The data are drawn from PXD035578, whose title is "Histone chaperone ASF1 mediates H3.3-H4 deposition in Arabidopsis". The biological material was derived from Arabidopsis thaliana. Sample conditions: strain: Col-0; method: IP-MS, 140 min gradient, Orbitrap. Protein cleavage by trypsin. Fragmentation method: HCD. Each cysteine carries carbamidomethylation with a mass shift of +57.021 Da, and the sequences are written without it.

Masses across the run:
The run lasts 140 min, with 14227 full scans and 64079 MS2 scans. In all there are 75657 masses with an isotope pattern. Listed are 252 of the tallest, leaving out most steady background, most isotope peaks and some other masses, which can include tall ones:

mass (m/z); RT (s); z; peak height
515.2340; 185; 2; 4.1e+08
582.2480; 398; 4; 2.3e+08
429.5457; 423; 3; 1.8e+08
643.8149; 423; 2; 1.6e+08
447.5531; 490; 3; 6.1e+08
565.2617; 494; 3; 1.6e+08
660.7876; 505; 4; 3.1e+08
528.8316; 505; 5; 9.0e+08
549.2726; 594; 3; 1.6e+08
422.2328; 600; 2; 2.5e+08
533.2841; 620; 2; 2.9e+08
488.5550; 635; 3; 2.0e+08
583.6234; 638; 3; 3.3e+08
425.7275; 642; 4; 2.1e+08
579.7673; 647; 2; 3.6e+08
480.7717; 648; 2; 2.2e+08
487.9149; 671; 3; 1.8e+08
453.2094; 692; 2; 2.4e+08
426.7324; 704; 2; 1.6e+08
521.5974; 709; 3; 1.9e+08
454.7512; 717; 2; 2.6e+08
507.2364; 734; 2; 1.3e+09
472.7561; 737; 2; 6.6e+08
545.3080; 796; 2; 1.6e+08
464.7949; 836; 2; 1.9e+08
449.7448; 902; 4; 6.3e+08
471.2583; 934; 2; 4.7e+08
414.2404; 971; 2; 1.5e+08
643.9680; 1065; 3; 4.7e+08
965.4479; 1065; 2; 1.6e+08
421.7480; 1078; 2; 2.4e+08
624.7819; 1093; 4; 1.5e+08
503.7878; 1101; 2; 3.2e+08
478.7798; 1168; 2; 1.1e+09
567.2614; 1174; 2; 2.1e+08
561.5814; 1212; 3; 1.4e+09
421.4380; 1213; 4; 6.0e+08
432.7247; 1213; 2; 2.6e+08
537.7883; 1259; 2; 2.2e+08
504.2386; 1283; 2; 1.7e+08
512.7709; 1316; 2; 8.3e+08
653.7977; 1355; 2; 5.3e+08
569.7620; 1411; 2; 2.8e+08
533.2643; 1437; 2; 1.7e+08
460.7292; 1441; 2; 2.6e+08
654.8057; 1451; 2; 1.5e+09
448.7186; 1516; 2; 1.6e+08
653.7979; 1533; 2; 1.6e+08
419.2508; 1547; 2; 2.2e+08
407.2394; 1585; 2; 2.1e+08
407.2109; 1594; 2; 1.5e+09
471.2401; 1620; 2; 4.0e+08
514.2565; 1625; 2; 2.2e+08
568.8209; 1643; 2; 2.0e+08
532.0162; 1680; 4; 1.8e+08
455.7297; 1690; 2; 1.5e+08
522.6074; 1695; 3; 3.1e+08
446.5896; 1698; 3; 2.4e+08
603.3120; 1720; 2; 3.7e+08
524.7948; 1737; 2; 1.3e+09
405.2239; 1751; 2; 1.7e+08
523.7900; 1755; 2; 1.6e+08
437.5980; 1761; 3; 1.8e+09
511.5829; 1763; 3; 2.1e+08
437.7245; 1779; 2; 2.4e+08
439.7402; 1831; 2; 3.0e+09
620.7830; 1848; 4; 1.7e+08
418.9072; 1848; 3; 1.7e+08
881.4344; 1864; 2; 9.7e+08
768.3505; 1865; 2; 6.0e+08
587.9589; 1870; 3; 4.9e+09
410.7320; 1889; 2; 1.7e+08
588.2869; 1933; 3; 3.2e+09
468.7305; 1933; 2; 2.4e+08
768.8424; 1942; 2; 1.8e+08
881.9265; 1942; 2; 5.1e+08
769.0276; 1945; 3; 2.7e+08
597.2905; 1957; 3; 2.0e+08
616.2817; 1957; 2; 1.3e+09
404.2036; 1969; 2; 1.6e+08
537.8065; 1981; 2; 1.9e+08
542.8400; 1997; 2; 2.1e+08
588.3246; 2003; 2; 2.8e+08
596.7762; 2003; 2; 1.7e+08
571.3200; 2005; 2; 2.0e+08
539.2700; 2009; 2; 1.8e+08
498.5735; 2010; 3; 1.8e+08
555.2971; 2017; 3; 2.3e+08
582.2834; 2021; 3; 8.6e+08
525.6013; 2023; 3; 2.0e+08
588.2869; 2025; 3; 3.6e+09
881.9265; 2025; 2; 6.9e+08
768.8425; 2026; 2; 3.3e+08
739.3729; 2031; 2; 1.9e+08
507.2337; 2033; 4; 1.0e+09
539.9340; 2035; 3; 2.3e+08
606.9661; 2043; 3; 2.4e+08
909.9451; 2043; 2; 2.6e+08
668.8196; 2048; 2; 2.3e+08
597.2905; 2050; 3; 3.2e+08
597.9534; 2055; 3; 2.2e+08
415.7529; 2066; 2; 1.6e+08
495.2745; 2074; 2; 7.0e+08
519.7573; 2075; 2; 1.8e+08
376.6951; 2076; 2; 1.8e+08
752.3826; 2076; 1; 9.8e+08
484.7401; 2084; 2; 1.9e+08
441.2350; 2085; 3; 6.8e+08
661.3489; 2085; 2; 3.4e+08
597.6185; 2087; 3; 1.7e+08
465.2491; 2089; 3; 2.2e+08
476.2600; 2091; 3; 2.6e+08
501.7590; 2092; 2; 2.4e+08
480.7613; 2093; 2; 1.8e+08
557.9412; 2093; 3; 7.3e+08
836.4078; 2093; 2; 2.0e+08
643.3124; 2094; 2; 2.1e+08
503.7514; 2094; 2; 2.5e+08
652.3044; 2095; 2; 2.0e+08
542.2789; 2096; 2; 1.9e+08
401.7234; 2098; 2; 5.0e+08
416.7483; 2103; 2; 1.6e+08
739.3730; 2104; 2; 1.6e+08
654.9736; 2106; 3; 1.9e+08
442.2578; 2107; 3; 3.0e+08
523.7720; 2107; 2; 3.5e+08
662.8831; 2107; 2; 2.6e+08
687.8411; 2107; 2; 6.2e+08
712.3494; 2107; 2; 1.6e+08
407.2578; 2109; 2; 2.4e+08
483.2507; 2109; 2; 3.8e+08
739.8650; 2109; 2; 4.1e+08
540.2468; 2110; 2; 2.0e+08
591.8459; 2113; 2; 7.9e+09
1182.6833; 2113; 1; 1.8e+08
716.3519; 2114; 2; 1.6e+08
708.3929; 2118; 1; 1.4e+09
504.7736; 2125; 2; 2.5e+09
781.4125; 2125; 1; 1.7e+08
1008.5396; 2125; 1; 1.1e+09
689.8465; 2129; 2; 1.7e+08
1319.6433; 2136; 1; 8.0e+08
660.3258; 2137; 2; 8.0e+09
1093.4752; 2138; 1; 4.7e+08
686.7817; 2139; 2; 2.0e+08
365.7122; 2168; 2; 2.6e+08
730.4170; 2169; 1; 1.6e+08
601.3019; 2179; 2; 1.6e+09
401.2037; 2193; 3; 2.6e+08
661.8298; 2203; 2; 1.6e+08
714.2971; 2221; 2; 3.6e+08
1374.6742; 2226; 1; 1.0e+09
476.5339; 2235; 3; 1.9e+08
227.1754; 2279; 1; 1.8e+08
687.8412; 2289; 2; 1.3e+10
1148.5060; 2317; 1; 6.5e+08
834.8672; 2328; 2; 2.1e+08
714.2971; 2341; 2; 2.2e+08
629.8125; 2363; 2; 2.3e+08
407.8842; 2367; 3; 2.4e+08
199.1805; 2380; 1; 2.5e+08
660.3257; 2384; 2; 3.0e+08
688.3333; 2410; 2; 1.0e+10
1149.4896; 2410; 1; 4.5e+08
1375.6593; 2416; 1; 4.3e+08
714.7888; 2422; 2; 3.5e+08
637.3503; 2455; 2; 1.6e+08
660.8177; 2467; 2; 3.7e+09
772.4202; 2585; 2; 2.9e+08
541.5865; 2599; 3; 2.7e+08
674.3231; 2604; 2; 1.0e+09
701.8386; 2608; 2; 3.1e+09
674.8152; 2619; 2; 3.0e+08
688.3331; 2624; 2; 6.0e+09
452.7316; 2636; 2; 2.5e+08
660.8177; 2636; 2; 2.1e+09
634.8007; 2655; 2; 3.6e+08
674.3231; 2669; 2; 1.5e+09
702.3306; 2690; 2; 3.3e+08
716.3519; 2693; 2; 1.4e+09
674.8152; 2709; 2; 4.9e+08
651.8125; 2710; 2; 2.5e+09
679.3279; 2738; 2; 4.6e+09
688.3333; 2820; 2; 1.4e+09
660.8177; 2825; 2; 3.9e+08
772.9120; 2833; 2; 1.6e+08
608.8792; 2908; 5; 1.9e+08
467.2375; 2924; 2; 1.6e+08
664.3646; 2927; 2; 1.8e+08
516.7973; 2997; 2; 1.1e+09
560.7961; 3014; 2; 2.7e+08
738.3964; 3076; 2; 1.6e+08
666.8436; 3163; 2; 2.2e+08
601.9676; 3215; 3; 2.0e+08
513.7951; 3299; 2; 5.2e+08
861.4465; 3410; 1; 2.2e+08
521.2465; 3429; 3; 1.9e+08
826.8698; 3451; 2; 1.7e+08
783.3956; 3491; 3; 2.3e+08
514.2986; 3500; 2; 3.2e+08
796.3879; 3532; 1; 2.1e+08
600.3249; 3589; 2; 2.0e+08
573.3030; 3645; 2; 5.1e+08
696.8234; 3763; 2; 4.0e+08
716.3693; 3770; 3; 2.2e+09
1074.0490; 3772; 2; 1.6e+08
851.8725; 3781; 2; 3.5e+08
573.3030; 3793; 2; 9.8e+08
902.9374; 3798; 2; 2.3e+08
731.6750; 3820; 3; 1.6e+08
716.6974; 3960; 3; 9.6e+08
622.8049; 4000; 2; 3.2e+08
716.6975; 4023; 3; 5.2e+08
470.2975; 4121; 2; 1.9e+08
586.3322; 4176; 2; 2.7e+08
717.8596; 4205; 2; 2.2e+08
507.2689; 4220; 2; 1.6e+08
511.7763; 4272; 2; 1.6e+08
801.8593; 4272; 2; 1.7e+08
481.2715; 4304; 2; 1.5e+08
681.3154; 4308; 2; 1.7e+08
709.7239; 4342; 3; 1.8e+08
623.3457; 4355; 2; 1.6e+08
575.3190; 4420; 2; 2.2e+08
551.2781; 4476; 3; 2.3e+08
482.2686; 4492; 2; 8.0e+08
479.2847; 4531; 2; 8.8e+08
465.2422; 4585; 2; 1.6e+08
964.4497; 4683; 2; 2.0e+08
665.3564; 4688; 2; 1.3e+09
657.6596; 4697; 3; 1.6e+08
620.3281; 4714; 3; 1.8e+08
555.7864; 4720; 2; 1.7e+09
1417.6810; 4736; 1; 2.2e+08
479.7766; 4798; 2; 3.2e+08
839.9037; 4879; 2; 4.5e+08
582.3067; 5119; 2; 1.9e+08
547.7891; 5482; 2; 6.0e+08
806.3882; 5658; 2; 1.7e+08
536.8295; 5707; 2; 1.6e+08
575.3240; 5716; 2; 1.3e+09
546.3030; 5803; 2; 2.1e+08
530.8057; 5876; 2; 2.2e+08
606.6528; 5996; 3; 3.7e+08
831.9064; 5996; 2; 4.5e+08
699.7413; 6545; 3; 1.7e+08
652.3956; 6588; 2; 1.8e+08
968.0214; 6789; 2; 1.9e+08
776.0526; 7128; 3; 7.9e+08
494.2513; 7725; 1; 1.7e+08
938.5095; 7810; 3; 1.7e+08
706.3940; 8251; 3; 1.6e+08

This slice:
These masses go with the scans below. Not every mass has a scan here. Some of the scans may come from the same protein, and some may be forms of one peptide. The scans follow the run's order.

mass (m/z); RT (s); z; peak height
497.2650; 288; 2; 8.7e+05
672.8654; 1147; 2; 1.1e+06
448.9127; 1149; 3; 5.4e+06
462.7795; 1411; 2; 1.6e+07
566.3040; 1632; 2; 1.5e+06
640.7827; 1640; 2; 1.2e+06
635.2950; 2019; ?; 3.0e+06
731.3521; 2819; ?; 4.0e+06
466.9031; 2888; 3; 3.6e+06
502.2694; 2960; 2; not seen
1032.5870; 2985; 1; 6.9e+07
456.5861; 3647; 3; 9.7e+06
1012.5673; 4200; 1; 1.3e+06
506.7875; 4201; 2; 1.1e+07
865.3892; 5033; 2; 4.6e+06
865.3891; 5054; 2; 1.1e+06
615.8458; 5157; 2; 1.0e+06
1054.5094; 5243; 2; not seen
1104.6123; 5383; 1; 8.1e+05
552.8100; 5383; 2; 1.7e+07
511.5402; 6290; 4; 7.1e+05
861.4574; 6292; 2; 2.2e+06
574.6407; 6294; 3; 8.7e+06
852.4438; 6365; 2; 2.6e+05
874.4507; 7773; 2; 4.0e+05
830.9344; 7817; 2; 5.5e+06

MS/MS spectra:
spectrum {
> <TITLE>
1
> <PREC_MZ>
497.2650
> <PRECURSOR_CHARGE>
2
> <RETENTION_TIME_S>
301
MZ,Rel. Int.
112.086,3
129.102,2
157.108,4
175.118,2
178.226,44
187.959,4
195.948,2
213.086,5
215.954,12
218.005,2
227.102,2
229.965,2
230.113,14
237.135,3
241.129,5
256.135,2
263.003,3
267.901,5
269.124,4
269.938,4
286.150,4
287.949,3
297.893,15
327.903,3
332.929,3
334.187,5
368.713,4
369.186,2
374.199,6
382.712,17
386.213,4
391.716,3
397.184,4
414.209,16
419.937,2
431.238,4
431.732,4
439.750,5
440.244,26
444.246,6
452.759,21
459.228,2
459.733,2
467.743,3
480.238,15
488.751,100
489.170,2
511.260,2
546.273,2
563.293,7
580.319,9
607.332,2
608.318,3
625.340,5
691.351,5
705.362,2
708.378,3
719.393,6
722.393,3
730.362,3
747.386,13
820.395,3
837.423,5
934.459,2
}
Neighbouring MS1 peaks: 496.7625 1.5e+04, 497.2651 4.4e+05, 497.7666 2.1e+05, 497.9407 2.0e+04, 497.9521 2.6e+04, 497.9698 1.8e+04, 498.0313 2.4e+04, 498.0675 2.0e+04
Peak labels: 230.113: y2 +PN, 386.213: y3 +R, 580.319: y5 +PP, 708.378: y6 +Q, 837.423: y7 +E, 286.150: b2 +RE, 414.209: b3 +Q, 511.260: b4 +P, 256.135: b4(2+), 608.318: b5 +P, 382.712: b6(2+) +R, 431.238: b7(2+) +P, 213.086: y2-NH3, 369.186: y3-NH3, 563.293: y5-NH3, 691.351: y6-NH3, 820.395: y7-NH3, 269.124: b2-NH3, 397.184: b3-NH3, 747.386: b6-NH3, 374.199: b6-NH3(2+), 488.751: p-NH3(2+), 112.086: Imm-R-NH3
Candidate: REQPPRPN
Estimated probability: 99%
Runners-up: none
Source protein: Large ribosomal subunit protein eL36x (RPL36C, Q9LZ57)

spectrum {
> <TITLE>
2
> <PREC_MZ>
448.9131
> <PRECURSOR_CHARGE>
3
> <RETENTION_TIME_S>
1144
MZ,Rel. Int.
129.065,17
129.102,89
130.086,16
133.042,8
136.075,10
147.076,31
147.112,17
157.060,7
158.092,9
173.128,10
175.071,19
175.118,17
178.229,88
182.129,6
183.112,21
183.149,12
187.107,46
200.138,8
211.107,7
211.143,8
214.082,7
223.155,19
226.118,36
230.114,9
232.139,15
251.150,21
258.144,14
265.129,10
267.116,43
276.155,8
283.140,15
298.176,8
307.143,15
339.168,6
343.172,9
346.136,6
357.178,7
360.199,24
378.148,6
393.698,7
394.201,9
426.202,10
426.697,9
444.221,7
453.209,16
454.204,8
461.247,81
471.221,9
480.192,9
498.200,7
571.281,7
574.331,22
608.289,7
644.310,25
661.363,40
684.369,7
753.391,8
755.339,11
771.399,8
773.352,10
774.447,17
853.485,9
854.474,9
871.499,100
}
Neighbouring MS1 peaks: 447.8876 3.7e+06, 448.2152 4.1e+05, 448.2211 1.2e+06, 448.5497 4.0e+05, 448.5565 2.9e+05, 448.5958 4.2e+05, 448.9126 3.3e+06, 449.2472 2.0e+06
Peak labels: 175.118: y1 +R, 232.139: y2 +G, 360.199: y3 +Q, 461.247: y4 +T, 574.331: y5 +I, 661.363: y6 +S, 774.447: y7 +L, 871.499: y8 +P, 175.071: b2 +SS, 346.136: b4 +GN, 571.281: b6 +KP, 684.369: b7 +L, 771.399: b8 +S, 158.092: y1-NH3, 343.172: y3-NH3, 444.221: y4-NH3, 853.485: y8-H2O, 854.474: y8-NH3, 157.060: b2-H2O, 214.082: b3-H2O, 753.391: b8-H2O, 147.076: a2, 298.176: internal PLS
Candidate: SSGNKPLSITQGR
Estimated probability: 99%
Runners-up: none
Source protein: DEK domain-containing chromatin-associated protein 1 (DEK1, Q9SMM8)

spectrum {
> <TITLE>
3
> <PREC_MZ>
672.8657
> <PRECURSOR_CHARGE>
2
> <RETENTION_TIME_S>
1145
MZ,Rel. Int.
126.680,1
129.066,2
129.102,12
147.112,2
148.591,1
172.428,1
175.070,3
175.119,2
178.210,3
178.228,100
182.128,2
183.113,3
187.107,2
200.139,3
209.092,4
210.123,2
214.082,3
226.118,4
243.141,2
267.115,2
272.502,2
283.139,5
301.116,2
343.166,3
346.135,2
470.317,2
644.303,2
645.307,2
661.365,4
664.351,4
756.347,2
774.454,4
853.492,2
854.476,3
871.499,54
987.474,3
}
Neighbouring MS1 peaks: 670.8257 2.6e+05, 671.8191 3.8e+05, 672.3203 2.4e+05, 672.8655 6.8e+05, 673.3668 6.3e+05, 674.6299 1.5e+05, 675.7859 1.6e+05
Same neutral mass as scan 2, in a different charge state and at about the same time. The peaks in common include scan 2's b2, b4, y1, y6, y7 and y8.
Peak labels: 175.119: y1 +R, 661.365: y6, 774.454: y7 +L, 871.499: y8 +P, 175.070: b2 +SS, 346.135: b4 +GN, 343.166: y3-NH3, 853.492: y8-H2O, 854.476: y8-NH3, 214.082: b3-H2O, 664.351: p-NH3(2+)
Candidate: SSGNKPLSITQGR
Estimated probability: 99%
Runners-up: none
Source protein: DEK domain-containing chromatin-associated protein 1 (DEK1, Q9SMM8)

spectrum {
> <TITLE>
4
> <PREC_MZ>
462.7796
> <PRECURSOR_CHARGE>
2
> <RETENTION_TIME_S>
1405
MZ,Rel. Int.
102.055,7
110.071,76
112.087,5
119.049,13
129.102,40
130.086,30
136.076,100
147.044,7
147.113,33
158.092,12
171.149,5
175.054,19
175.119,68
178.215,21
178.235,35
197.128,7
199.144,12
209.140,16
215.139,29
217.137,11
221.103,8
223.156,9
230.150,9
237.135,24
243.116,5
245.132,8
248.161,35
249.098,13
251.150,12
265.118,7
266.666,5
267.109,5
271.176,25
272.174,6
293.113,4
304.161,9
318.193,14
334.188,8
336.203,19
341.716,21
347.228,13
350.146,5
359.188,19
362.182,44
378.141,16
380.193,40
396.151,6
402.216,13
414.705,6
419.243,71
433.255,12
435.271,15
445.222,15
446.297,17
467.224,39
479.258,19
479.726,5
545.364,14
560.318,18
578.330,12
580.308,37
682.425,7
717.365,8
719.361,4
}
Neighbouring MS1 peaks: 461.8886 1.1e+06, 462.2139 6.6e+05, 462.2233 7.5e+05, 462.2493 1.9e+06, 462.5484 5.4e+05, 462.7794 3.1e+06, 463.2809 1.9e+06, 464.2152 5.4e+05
Peak labels: 147.113: y1 +K, 248.161: y2 +T, 347.228: y3 +V, 446.297: y4 +V, 545.364: y5 +V, 682.425: y6 +H, 341.716: y6(2+), 380.193: b3 +ELH, 479.258: b4 +V, 578.330: b5 +V, 129.102: y1-H2O, 130.086: y1-NH3, 230.150: y2-H2O, 362.182: b3-H2O, 560.318: b5-H2O, 102.055: a1, 215.139: a2, 336.203: internal HVV, 435.271: internal HVVV, 110.071: Imm-H
Candidate: ELHVVVTK
Estimated probability: 99%
Runners-up: none
Source protein: DEK domain-containing chromatin-associated protein 1 (DEK1, Q9SMM8)

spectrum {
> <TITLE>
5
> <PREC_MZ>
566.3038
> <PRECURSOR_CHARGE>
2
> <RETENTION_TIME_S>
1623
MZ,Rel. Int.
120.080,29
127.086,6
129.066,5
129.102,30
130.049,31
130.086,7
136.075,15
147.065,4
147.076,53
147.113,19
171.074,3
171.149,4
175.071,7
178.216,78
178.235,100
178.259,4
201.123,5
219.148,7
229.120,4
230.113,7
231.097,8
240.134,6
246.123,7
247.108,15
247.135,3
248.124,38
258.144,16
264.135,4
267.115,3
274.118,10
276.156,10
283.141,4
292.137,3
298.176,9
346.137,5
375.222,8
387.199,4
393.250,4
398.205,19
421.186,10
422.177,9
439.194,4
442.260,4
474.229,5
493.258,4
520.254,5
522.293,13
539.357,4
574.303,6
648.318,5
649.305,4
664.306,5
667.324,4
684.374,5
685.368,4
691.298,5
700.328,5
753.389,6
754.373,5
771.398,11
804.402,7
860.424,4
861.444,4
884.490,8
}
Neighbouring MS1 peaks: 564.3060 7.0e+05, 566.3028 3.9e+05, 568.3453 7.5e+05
Against scan 2, this peptide measures about 213.12 Da lighter. Recurring here: scan 2's b2, b4, b7 and b8. Moved by the same mass: scan 2's y3 to 147.076 (y1 here), y4 to 248.124 (y2 here).
Peak labels: 147.076: y1 +Q, 248.124: y2 +T, 175.071: b2 +SS, 346.137: b4 +GN, 474.229: b5 +K, 684.374: b7 +PL, 771.398: b8 +S, 884.490: b9 +I, 129.066: y1-H2O, 130.049: y1-NH3, 230.113: y2-H2O, 231.097: y2-NH3, 753.389: b8-H2O, 754.373: b8-NH3, 298.176: internal PLS, 387.199: internal SGNK
Candidate: SSGNKPLSITQ
Estimated probability: 99%
Runners-up: none
Source protein: DEK domain-containing chromatin-associated protein 1 (DEK1, Q9SMM8)

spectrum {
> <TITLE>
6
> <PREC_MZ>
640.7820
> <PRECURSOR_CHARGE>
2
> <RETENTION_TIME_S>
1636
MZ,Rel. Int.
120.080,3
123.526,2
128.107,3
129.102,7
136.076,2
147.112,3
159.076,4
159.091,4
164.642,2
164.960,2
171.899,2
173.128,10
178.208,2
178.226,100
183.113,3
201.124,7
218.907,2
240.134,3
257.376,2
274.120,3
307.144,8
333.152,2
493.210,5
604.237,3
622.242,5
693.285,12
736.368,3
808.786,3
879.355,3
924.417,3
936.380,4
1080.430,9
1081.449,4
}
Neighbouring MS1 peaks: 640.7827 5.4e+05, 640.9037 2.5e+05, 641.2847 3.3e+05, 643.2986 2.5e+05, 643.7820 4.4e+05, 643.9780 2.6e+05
Peak labels: 147.112: y1 +K, 307.144: y2 +C, 493.210: y4 +GE, 622.242: y5 +E, 693.285: y6 +A, 879.355: y7 +W, 936.380: y8 +G, 1080.430: y10 +GS, 201.124: b2 +VT, 129.102: y1-H2O, 604.237: y5-H2O, 183.113: b2-H2O, 240.134: b3-H2O, 173.128: a2, 159.091: Imm-W
Candidate: VTGSGWAEGECK
Estimated probability: 99%
Runners-up: none
Source protein: SH3 domain-containing protein 2 (SH3P2, Q8VWF1)

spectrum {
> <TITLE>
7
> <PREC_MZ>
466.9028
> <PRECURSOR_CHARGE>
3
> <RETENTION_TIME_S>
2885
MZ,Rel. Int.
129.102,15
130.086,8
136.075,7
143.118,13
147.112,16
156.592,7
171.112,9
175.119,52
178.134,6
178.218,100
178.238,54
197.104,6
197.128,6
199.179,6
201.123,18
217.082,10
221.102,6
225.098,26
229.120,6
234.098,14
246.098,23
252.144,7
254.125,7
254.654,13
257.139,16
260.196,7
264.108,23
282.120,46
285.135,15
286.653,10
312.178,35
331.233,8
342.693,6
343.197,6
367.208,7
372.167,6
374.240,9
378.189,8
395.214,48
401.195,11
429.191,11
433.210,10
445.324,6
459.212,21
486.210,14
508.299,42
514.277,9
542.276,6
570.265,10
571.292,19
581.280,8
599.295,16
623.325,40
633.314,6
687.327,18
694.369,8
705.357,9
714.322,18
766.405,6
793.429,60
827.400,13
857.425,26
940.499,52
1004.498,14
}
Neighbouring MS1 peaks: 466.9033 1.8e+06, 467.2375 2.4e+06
Peak labels: 175.119: y1 +R, 312.178: y2 +H, 156.592: y2(2+), 459.212: y3 +M[+15.9949], 286.653: y4(2+) +L, 687.327: y5 +D, 857.425: y7 +GI, 1004.498: y8 +F, 571.292: y9(2+) +H, 171.112: b2 +LG, 542.276: b5 +SHF, 599.295: b6 +G, 827.400: b8 +ID, 940.499: b9 +L, 395.214: y3-CH4SO, 508.299: y4-CH4SO, 254.654: y4-CH4SO(2+), 623.325: y5-CH4SO, 793.429: y7-CH4SO, 581.280: b6-H2O, 694.369: b7-H2O, 143.118: a2, 514.277: a5, 264.108: internal GSH-H2O, 282.120: internal GSH, 372.167: internal SHF, 429.191: internal GSHF, 433.210: internal FGID
Candidate: LGSHFGIDLM[+15.9949]HR
Estimated probability: 99%
Runners-up: none
Source protein: DEK domain-containing chromatin-associated protein 1 (DEK1, Q9SMM8)

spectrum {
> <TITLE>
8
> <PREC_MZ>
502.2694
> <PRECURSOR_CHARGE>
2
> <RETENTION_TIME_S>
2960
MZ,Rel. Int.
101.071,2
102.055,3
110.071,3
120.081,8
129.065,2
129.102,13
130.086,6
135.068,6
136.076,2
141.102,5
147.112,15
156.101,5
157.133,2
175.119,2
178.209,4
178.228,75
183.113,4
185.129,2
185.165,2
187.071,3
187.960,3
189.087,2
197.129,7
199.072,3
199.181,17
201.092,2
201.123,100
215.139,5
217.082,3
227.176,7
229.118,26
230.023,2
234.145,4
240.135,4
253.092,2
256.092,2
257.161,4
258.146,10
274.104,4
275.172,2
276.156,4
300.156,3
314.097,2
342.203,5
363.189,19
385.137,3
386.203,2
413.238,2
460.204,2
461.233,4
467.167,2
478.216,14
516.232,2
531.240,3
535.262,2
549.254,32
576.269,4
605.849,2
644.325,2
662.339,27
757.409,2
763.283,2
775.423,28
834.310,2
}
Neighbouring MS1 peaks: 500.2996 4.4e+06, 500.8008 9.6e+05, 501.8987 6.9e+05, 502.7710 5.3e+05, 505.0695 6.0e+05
Peak labels: 147.112: y1 +K, 276.156: y2 +E, 363.189: y3 +S, 478.216: y4 +D, 549.254: y5 +A, 662.339: y6 +L, 775.423: y7 +L, 229.118: b2 +DI, 342.203: b3 +L, 129.102: y1-H2O, 130.086: y1-NH3, 258.146: y2-H2O, 460.204: y4-H2O, 531.240: y5-H2O, 644.325: y6-H2O, 757.409: y7-H2O, 201.123: a2, 157.133: internal LA-CO, 185.129: internal LA, 187.071: internal AD, 189.087: internal SE-CO, 199.072: internal SE-H2O, 199.181: internal IL-CO, 217.082: internal SE, 227.176: internal IL, 256.092: internal ADS-H2O, 274.104: internal ADS, 300.156: internal LAD, 413.238: internal LLAD, 102.055: Imm-E
Candidate: DILLADSEK
Estimated probability: 99%
Runners-up: none
Source protein: DEK domain-containing chromatin-associated protein 1 (DEK1, Q9SMM8)

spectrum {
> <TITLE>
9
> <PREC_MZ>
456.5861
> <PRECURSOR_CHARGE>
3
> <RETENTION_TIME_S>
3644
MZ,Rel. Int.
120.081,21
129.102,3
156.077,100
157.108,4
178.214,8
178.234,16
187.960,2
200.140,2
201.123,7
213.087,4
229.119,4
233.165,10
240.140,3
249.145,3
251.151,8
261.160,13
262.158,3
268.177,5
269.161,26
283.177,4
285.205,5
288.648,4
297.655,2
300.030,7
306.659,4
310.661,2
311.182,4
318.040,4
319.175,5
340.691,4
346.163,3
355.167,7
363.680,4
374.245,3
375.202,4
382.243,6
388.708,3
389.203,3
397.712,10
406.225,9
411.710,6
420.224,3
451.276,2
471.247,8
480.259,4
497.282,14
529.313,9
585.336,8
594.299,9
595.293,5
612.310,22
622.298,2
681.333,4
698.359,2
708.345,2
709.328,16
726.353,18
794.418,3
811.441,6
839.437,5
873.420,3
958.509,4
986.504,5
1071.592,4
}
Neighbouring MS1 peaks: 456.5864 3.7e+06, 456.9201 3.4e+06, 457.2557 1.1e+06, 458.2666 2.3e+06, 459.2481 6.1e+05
Peak labels: 156.077: y1 +H, 269.161: y2 +L, 382.243: y3 +L, 529.313: y4 +F, 285.205: b2 +RK, 497.282: b4 +PD, 249.145: b4(2+), 612.310: b5 +D, 306.659: b5(2+), 726.353: b6 +N, 363.680: b6(2+), 839.437: b7 +L, 420.224: b7(2+), 986.504: b8 +F, 251.151: y2-H2O, 268.177: b2-NH3, 480.259: b4-NH3, 240.140: b4-H2O(2+), 594.299: b5-H2O, 297.655: b5-H2O(2+), 708.345: b6-H2O, 709.328: b6-NH3, 355.167: b6-NH3(2+), 411.710: b7-NH3(2+), 698.359: a6, 811.441: a7, 958.509: a8, 213.087: internal PD, 233.165: internal LF-CO, 261.160: internal LF, 374.245: internal LFL, 375.202: internal NLF, 120.081: Imm-F
Candidate: RKPDDNLFLLH
Estimated probability: 99%
Runners-up: none
Source protein: DEK domain-containing chromatin-associated protein 1 (DEK1, Q9SMM8)

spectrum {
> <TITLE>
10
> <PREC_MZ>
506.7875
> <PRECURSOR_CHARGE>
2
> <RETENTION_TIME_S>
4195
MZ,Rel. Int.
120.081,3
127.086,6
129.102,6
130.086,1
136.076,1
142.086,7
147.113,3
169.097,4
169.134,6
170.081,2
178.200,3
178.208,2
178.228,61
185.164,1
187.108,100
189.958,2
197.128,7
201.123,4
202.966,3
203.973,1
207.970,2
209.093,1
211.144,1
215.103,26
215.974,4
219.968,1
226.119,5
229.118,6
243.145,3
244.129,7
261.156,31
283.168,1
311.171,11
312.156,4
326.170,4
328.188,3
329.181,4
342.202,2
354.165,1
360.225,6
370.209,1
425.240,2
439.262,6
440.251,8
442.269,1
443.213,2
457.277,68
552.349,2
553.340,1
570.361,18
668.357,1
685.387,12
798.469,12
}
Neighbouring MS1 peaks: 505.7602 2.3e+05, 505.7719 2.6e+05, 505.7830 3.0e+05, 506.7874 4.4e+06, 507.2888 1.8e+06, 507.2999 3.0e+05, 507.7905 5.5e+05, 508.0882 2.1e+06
Peak labels: 147.113: y1 +K, 261.156: y2 +N, 360.225: y3 +V, 457.277: y4 +P, 570.361: y5 +I, 685.387: y6 +D, 798.469: y7 +L, 215.103: b2 +DV, 328.188: b3 +L, 443.213: b4 +D, 129.102: y1-H2O, 130.086: y1-NH3, 243.145: y2-H2O, 244.129: y2-NH3, 440.251: y4-NH3, 553.340: y5-NH3, 668.357: y6-NH3, 187.108: a2, 169.134: internal PV-CO, 197.128: internal PV, 201.123: internal LD-CO, 211.144: internal IP, 229.118: internal LD, 311.171: internal PVN, 326.170: internal DIP, 342.202: internal LDI, 425.240: internal DIPV
Candidate: DVLDIPVNK
Estimated probability: 99%
Runners-up: none
Source protein: DEK domain-containing chromatin-associated protein 1 (DEK1, Q9SMM8)

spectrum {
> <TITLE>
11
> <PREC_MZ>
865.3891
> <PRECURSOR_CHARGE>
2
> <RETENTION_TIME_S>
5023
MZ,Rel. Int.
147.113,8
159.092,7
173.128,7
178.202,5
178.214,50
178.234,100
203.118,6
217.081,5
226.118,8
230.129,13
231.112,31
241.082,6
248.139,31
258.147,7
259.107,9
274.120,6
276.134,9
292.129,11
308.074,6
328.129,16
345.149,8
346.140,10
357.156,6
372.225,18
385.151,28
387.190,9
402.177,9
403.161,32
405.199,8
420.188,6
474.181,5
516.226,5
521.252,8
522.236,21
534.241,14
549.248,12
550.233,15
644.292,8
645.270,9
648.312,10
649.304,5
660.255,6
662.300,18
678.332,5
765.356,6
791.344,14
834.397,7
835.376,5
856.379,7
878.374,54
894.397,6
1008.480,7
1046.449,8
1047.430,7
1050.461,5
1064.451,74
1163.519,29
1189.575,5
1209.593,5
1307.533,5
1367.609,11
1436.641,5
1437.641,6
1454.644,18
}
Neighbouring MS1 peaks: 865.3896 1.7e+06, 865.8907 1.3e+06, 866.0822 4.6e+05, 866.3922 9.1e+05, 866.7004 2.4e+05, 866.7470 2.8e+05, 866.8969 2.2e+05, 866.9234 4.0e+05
Peak labels: 147.113: y1 +K, 405.199: y3 +EE, 534.241: y4 +E, 662.300: y5 +Q, 791.344: y6 +E, 878.374: y7 +S, 1064.451: y8 +W, 1163.519: y9 +V, 1367.609: y11 +GF, 276.134: b2 +QF, 420.188: b4 +SG, 258.147: y2-H2O, 387.190: y3-H2O, 516.226: y4-H2O, 644.292: y5-H2O, 645.270: y5-NH3, 1046.449: y8-H2O, 1047.430: y8-NH3, 1436.641: y12-H2O, 259.107: b2-NH3, 346.140: b3-NH3, 402.177: b4-H2O, 403.161: b4-NH3, 549.248: b5-H2O, 550.233: b5-NH3, 648.312: b6-H2O, 649.304: b6-NH3, 834.397: b7-H2O, 835.376: b7-NH3, 1050.461: b9-H2O, 248.139: a2, 856.379: p-H2O(2+), 217.081: internal SE, 274.120: internal WS, 292.129: internal FSG, 474.181: internal SEQE, 159.092: Imm-W, 1437.641: y12-H2O M+1
Candidate: QFSGFVWSEQEEEK
Estimated probability: 99%
Runners-up: none
Source protein: DEK domain-containing chromatin-associated protein 1 (DEK1, Q9SMM8)

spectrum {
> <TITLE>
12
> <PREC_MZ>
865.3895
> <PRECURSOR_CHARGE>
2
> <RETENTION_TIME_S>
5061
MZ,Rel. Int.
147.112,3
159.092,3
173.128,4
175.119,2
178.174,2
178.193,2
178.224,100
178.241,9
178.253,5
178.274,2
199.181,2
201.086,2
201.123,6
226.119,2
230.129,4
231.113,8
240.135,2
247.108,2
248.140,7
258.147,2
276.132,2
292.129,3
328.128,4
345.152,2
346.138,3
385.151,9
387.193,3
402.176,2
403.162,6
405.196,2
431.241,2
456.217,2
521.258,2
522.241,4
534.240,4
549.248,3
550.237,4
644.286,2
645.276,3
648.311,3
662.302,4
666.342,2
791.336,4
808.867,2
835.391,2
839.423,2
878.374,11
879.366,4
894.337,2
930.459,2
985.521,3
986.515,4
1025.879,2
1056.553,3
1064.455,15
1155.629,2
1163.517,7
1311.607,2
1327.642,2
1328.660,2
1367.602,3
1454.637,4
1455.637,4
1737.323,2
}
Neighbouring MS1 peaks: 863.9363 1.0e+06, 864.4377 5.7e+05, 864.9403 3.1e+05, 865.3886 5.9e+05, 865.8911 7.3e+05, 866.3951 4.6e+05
The same precursor as scan 11. Shared peaks include scan 11's y3, y4, y5, y6, y7, y8, y9 and y11.
Peak labels: 147.112: y1 +K, 405.196: y3 +EE, 534.240: y4 +E, 662.302: y5 +Q, 791.336: y6 +E, 878.374: y7 +S, 1064.455: y8 +W, 1163.517: y9 +V, 1367.602: y11 +GF, 276.132: b2 +QF, 1454.637: b12, 258.147: y2-H2O, 387.193: y3-H2O, 644.286: y5-H2O, 645.276: y5-NH3, 345.152: b3-H2O, 346.138: b3-NH3, 402.176: b4-H2O, 403.162: b4-NH3, 549.248: b5-H2O, 550.237: b5-NH3, 648.311: b6-H2O, 248.140: a2, 292.129: internal FSG, 159.092: Imm-W, 1455.637: b12 M+1
Candidate: QFSGFVWSEQEEEK
Estimated probability: 99%
Runners-up: none
Source protein: DEK domain-containing chromatin-associated protein 1 (DEK1, Q9SMM8)

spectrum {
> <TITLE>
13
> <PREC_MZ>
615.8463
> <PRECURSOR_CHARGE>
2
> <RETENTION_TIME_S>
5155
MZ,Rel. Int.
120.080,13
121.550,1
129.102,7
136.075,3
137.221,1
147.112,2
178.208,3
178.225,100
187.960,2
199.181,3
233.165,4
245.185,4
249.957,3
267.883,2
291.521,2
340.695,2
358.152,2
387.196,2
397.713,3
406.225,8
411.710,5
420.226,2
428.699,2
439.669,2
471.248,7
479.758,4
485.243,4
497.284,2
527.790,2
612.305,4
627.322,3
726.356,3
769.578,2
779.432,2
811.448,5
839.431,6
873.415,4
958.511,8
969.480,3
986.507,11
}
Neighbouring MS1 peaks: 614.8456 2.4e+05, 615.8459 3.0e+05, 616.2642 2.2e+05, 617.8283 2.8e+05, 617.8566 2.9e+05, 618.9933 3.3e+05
Compared with scan 9, the neutral mass is about 137.06 Da lighter. The peaks in common include scan 9's b4, b5, b6, b7, b7(2+) and b8. Moved by the same mass: that scan's y3 to 245.185 (y2 here).
Peak labels: 245.185: y2 +LL, 497.284: b4, 612.305: b5 +D, 726.356: b6 +N, 839.431: b7 +L, 420.226: b7(2+), 986.507: b8 +F, 411.710: b7-NH3(2+), 969.480: b8-NH3, 485.243: b8-NH3(2+), 811.448: a7, 958.511: a8, 120.080: Imm-F
Candidate: RKPDDNLFLL
Estimated probability: 99%
Runners-up: none
Source protein: DEK domain-containing chromatin-associated protein 1 (DEK1, Q9SMM8)

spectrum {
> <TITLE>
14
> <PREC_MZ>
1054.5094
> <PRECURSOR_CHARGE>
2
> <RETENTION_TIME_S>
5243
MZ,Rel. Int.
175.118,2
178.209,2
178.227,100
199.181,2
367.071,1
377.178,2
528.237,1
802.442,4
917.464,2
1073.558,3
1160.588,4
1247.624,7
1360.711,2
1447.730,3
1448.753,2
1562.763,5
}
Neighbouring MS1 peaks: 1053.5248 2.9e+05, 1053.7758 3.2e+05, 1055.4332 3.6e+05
Peak labels: 175.118: y1 +R, 377.178: y3 +SD, 802.442: y7, 917.464: y8 +D, 1073.558: y10 +GV, 1160.588: y11 +S, 1247.624: y12 +S, 1360.711: y13 +L, 1447.730: y14 +S, 1562.763: y15 +D, 528.237: b6-H2O
Candidate: TSSNGVDSLSSGVDALQISDR
Estimated probability: 99%
Runners-up: none
Source protein: ABC transporter F family member 1 (ABCF1, Q9FJH6)

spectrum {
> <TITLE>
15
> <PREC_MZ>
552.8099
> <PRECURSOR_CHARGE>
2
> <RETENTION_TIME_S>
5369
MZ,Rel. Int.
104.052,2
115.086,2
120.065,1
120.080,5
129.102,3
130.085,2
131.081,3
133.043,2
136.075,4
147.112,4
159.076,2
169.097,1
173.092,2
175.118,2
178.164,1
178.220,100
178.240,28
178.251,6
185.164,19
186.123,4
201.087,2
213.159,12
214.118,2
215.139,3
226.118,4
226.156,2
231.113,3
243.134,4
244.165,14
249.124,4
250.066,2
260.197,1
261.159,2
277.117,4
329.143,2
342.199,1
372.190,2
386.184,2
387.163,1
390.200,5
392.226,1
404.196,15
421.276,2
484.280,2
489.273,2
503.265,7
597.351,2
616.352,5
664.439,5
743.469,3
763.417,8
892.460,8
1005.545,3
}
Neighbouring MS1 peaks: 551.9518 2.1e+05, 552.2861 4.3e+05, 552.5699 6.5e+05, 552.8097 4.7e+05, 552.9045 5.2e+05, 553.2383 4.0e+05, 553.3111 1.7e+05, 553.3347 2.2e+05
Peak labels: 147.112: y1 +K, 244.165: y2 +P, 404.196: y3 +C, 503.265: y4 +V, 616.352: y5 +L, 763.417: y6 +F, 892.460: y7 +E, 1005.545: y8 +L, 213.159: b2 +VL, 342.199: b3 +E, 489.273: b4 +F, 129.102: y1-H2O, 130.085: y1-NH3, 226.156: y2-H2O, 386.184: y3-H2O, 185.164: a2, 372.190: internal LEF-H2O, 390.200: internal LEF, 120.080: Imm-F, 133.043: Imm-C(cam)
Candidate: VLEFLVCPK
Estimated probability: 99%
Runners-up: none
Source protein: DEK domain-containing chromatin-associated protein 1 (DEK1, Q9SMM8)

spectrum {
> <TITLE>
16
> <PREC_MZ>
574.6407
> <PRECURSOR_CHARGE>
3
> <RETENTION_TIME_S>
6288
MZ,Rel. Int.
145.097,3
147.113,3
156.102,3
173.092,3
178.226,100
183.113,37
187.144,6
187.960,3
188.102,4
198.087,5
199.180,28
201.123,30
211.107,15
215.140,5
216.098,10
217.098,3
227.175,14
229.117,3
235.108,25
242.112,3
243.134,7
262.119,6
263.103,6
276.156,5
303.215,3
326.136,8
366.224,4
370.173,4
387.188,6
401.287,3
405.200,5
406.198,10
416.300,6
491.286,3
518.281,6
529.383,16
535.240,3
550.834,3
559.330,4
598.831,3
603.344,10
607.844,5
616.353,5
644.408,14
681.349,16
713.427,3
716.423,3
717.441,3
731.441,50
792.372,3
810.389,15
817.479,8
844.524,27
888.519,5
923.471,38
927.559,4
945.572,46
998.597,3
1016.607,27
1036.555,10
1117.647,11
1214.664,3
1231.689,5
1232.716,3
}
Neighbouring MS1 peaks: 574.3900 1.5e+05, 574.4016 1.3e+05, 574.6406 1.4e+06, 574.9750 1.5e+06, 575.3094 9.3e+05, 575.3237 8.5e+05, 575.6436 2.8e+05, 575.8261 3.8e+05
Peak labels: 147.113: y1 +K, 303.215: y2 +R, 416.300: y3 +L, 529.383: y4 +I, 644.408: y5 +D, 731.441: y6 +S, 366.224: y6(2+), 844.524: y7 +L, 945.572: y8 +T, 1016.607: y9 +A, 1117.647: y10 +T, 559.330: y10(2+), 1231.689: y11 +N, 616.353: y11(2+), 229.117: b2 +EV, 713.427: y6-H2O, 927.559: y8-H2O, 998.597: y9-H2O, 1214.664: y11-NH3, 607.844: y11-NH3(2+), 211.107: b2-H2O, 326.136: b3-H2O, 201.123: a2, 145.097: internal TA-CO, 173.092: internal TA, 187.144: internal TL-CO, 188.102: internal NT-CO, 198.087: internal NT-H2O, 215.140: internal TL, 216.098: internal NT, 235.108: internal DF-CO, 262.119: internal FN, 263.103: internal DF
Candidate: EVDFNTATLSDILRK
Estimated probability: 99%
Runners-up: none
Source protein: DEK domain-containing chromatin-associated protein 1 (DEK1, Q9SMM8)
Looks chimeric with: LLLEYLEEK, 2+, precursor 575.32. Ions: 227.175: b2, 276.156: y2, 405.200: y3, 518.281: y4, 681.349: y5, 810.389: y6, 923.471: y7, 1036.555: y8

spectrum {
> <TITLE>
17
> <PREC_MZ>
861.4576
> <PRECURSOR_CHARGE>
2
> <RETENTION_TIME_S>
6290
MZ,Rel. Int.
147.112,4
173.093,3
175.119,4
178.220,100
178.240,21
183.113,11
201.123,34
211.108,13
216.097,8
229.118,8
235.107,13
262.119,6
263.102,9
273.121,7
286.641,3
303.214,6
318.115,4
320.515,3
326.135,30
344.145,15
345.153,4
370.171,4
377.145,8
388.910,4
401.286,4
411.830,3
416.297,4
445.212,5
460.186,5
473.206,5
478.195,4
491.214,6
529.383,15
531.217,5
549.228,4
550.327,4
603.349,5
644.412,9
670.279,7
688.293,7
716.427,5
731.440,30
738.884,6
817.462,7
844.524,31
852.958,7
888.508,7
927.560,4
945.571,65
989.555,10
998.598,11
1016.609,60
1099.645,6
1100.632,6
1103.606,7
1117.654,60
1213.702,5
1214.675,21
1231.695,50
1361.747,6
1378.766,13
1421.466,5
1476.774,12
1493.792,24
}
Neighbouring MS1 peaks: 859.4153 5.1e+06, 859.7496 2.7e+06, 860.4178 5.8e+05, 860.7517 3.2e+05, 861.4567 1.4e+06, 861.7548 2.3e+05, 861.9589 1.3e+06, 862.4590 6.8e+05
The same neutral mass as scan 16, in a different charge state and at about the same time. Recurring here: that scan's y4, y5, y6, y7, y8, y9, y10 and y11.
Peak labels: 147.112: y1 +K, 303.214: y2 +R, 416.297: y3 +L, 529.383: y4 +I, 644.412: y5 +D, 731.440: y6 +S, 844.524: y7 +L, 945.571: y8 +T, 1016.609: y9 +A, 1117.654: y10 +T, 1231.695: y11 +N, 1378.766: y12 +F, 1493.792: y13 +D, 229.118: b2 +EV, 344.145: b3 +D, 491.214: b4 +F, 927.560: y8-H2O, 998.598: y9-H2O, 1099.645: y10-H2O, 1100.632: y10-NH3, 550.327: y10-H2O(2+), 1214.675: y11-NH3, 1361.747: y12-NH3, 1476.774: y13-NH3, 738.884: y13-NH3(2+), 211.108: b2-H2O, 326.135: b3-H2O, 473.206: b4-H2O, 688.293: b6-H2O, 201.123: a2, 173.093: internal TA, 216.097: internal NT, 235.107: internal DF-CO, 262.119: internal FN, 263.102: internal DF, 377.145: internal DFN, 478.195: internal DFNT
Candidate: EVDFNTATLSDILRK
Estimated probability: 99%
Runners-up: none
Source protein: DEK domain-containing chromatin-associated protein 1 (DEK1, Q9SMM8)

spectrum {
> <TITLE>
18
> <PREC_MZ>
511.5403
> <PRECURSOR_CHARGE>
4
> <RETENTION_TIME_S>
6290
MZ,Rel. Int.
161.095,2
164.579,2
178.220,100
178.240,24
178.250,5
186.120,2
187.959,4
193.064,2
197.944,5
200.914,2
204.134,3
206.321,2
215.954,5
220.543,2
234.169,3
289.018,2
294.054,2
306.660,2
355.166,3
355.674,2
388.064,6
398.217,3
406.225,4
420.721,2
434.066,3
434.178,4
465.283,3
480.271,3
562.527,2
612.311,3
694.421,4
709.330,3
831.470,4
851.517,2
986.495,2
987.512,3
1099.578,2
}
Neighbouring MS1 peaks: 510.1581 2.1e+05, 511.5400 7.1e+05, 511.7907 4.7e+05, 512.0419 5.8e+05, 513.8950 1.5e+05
Relative to scan 9, this peptide measures about 675.40 Da heavier. Shared peaks include that scan's b5, b5(2+) and b8. Moved by the same mass: that scan's y1 to 831.470 (y7 here).
Peak labels: 204.134: y2 +GK, 694.421: y6, 831.470: y7 +H, 612.311: b5, 306.660: b5(2+), 986.495: b8 +NLF, 1099.578: b9 +L, 709.330: b6-NH3, 355.166: b6-NH3(2+)
Candidate: RKPDDNLFLLHTILYGK
Estimated probability: 90%
Runners-up: none
Source protein: DEK domain-containing chromatin-associated protein 1 (DEK1, Q9SMM8)

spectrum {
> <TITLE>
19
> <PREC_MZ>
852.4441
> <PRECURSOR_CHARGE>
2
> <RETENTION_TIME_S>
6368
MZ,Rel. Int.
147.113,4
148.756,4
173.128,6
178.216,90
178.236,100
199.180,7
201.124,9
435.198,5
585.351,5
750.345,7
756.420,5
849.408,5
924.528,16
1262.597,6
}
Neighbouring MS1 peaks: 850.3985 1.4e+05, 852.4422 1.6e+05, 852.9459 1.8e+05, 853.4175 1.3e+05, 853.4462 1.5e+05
Peak labels: 147.113: y1 +K, 435.198: y3 +CQ, 750.345: y6 +SDI, 849.408: y7 +V, 1262.597: y10 +NWL, 201.124: b2 +TV, 173.128: a2
Candidate: TVIQNWLVSDICQK
Estimated probability: 90%
Runners-up: none
Source protein: Beta-hexosaminidase 1 (HEXO1, A7WM73)

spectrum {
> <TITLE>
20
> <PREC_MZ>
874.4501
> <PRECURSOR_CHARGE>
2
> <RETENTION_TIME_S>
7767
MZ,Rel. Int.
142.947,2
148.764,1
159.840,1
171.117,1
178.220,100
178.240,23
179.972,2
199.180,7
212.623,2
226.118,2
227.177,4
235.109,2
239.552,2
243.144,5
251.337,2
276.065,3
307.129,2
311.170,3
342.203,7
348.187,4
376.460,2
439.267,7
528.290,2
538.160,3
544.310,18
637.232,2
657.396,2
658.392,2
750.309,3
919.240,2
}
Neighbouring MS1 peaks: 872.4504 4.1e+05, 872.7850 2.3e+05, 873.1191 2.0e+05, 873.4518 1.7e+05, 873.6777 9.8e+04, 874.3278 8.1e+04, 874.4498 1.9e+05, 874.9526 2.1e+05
Peak labels: 348.187: y3 +NKS, 544.310: y5 +PV, 657.396: y6 +I, 227.177: b2 +LI, 342.203: b3 +D, 199.180: a2
Candidate: LIDFCDVLDIPVNKS
Estimated probability: 90%
Runners-up: none
Source protein: DEK domain-containing chromatin-associated protein 1 (DEK1, Q9SMM8)

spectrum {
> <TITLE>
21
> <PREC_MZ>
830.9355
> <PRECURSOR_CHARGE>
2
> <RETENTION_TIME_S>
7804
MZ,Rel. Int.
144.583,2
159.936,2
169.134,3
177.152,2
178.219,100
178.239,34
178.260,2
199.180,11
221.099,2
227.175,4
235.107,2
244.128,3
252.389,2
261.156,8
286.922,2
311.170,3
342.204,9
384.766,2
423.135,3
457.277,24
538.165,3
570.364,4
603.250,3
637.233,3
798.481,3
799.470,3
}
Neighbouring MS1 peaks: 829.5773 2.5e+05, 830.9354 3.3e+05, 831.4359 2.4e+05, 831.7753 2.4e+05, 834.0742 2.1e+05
Compared with scan 20, the neutral mass is about 87.03 Da lighter. Shared peaks include scan 20's b2 and b3. Moved by the same mass: that scan's y3 to 261.156 (y2 here), y5 to 457.277 (y4 here), y6 to 570.364 (y5 here).
Peak labels: 261.156: y2 +NK, 457.277: y4 +PV, 570.364: y5 +I, 798.481: y7 +LD, 227.175: b2 +LI, 342.204: b3 +D, 244.128: y2-NH3, 199.180: a2, 311.170: internal PVN, 423.135: internal DFC, 538.165: internal DFCD
Candidate: LIDFCDVLDIPVNK
Estimated probability: 90%
Runners-up: none
Source protein: DEK domain-containing chromatin-associated protein 1 (DEK1, Q9SMM8)

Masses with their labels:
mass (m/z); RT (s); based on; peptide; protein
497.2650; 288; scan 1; REQPPRPN; RPL36C
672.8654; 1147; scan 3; SSGNKPLSITQGR; DEK1
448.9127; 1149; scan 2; SSGNKPLSITQGR; DEK1
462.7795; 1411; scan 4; ELHVVVTK; DEK1
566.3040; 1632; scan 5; SSGNKPLSITQ; DEK1
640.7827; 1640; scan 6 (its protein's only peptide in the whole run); VTGSGWAEGECK; SH3P2 (rests on one peptide)
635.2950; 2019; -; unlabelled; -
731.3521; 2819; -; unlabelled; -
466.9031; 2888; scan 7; LGSHFGIDLM[+15.9949]HR; DEK1
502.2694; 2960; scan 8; DILLADSEK; DEK1
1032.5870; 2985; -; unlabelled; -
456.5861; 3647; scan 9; RKPDDNLFLLH; DEK1
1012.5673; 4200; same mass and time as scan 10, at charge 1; DVLDIPVNK; DEK1
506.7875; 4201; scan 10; DVLDIPVNK; DEK1
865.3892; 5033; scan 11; QFSGFVWSEQEEEK; DEK1
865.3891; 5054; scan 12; QFSGFVWSEQEEEK; DEK1
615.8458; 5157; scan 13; RKPDDNLFLL; DEK1
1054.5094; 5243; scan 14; TSSNGVDSLSSGVDALQISDR; ABCF1
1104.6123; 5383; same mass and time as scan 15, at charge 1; VLEFLVCPK; DEK1
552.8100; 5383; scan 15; VLEFLVCPK; DEK1
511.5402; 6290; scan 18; RKPDDNLFLLHTILYGK; DEK1
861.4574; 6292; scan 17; EVDFNTATLSDILRK; DEK1
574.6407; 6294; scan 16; EVDFNTATLSDILRK; DEK1
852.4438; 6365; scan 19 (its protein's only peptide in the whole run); TVIQNWLVSDICQK; HEXO1 (rests on one peptide)
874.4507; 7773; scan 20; LIDFCDVLDIPVNKS; DEK1
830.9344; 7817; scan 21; LIDFCDVLDIPVNK; DEK1

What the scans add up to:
- Scans 2, 3, 4, 5, 7, 8, 9, 10, 11, 12, 13, 15, 16, 17, 18, 20 and 21: 14 peptides of DEK domain-containing chromatin-associated protein 1 (DEK1, Q9SMM8). These scans cover residues 79-91, 108-124, 137-150, 167-181, 192-200, 204-212, 389-396 and 400-426 of its 462 residues.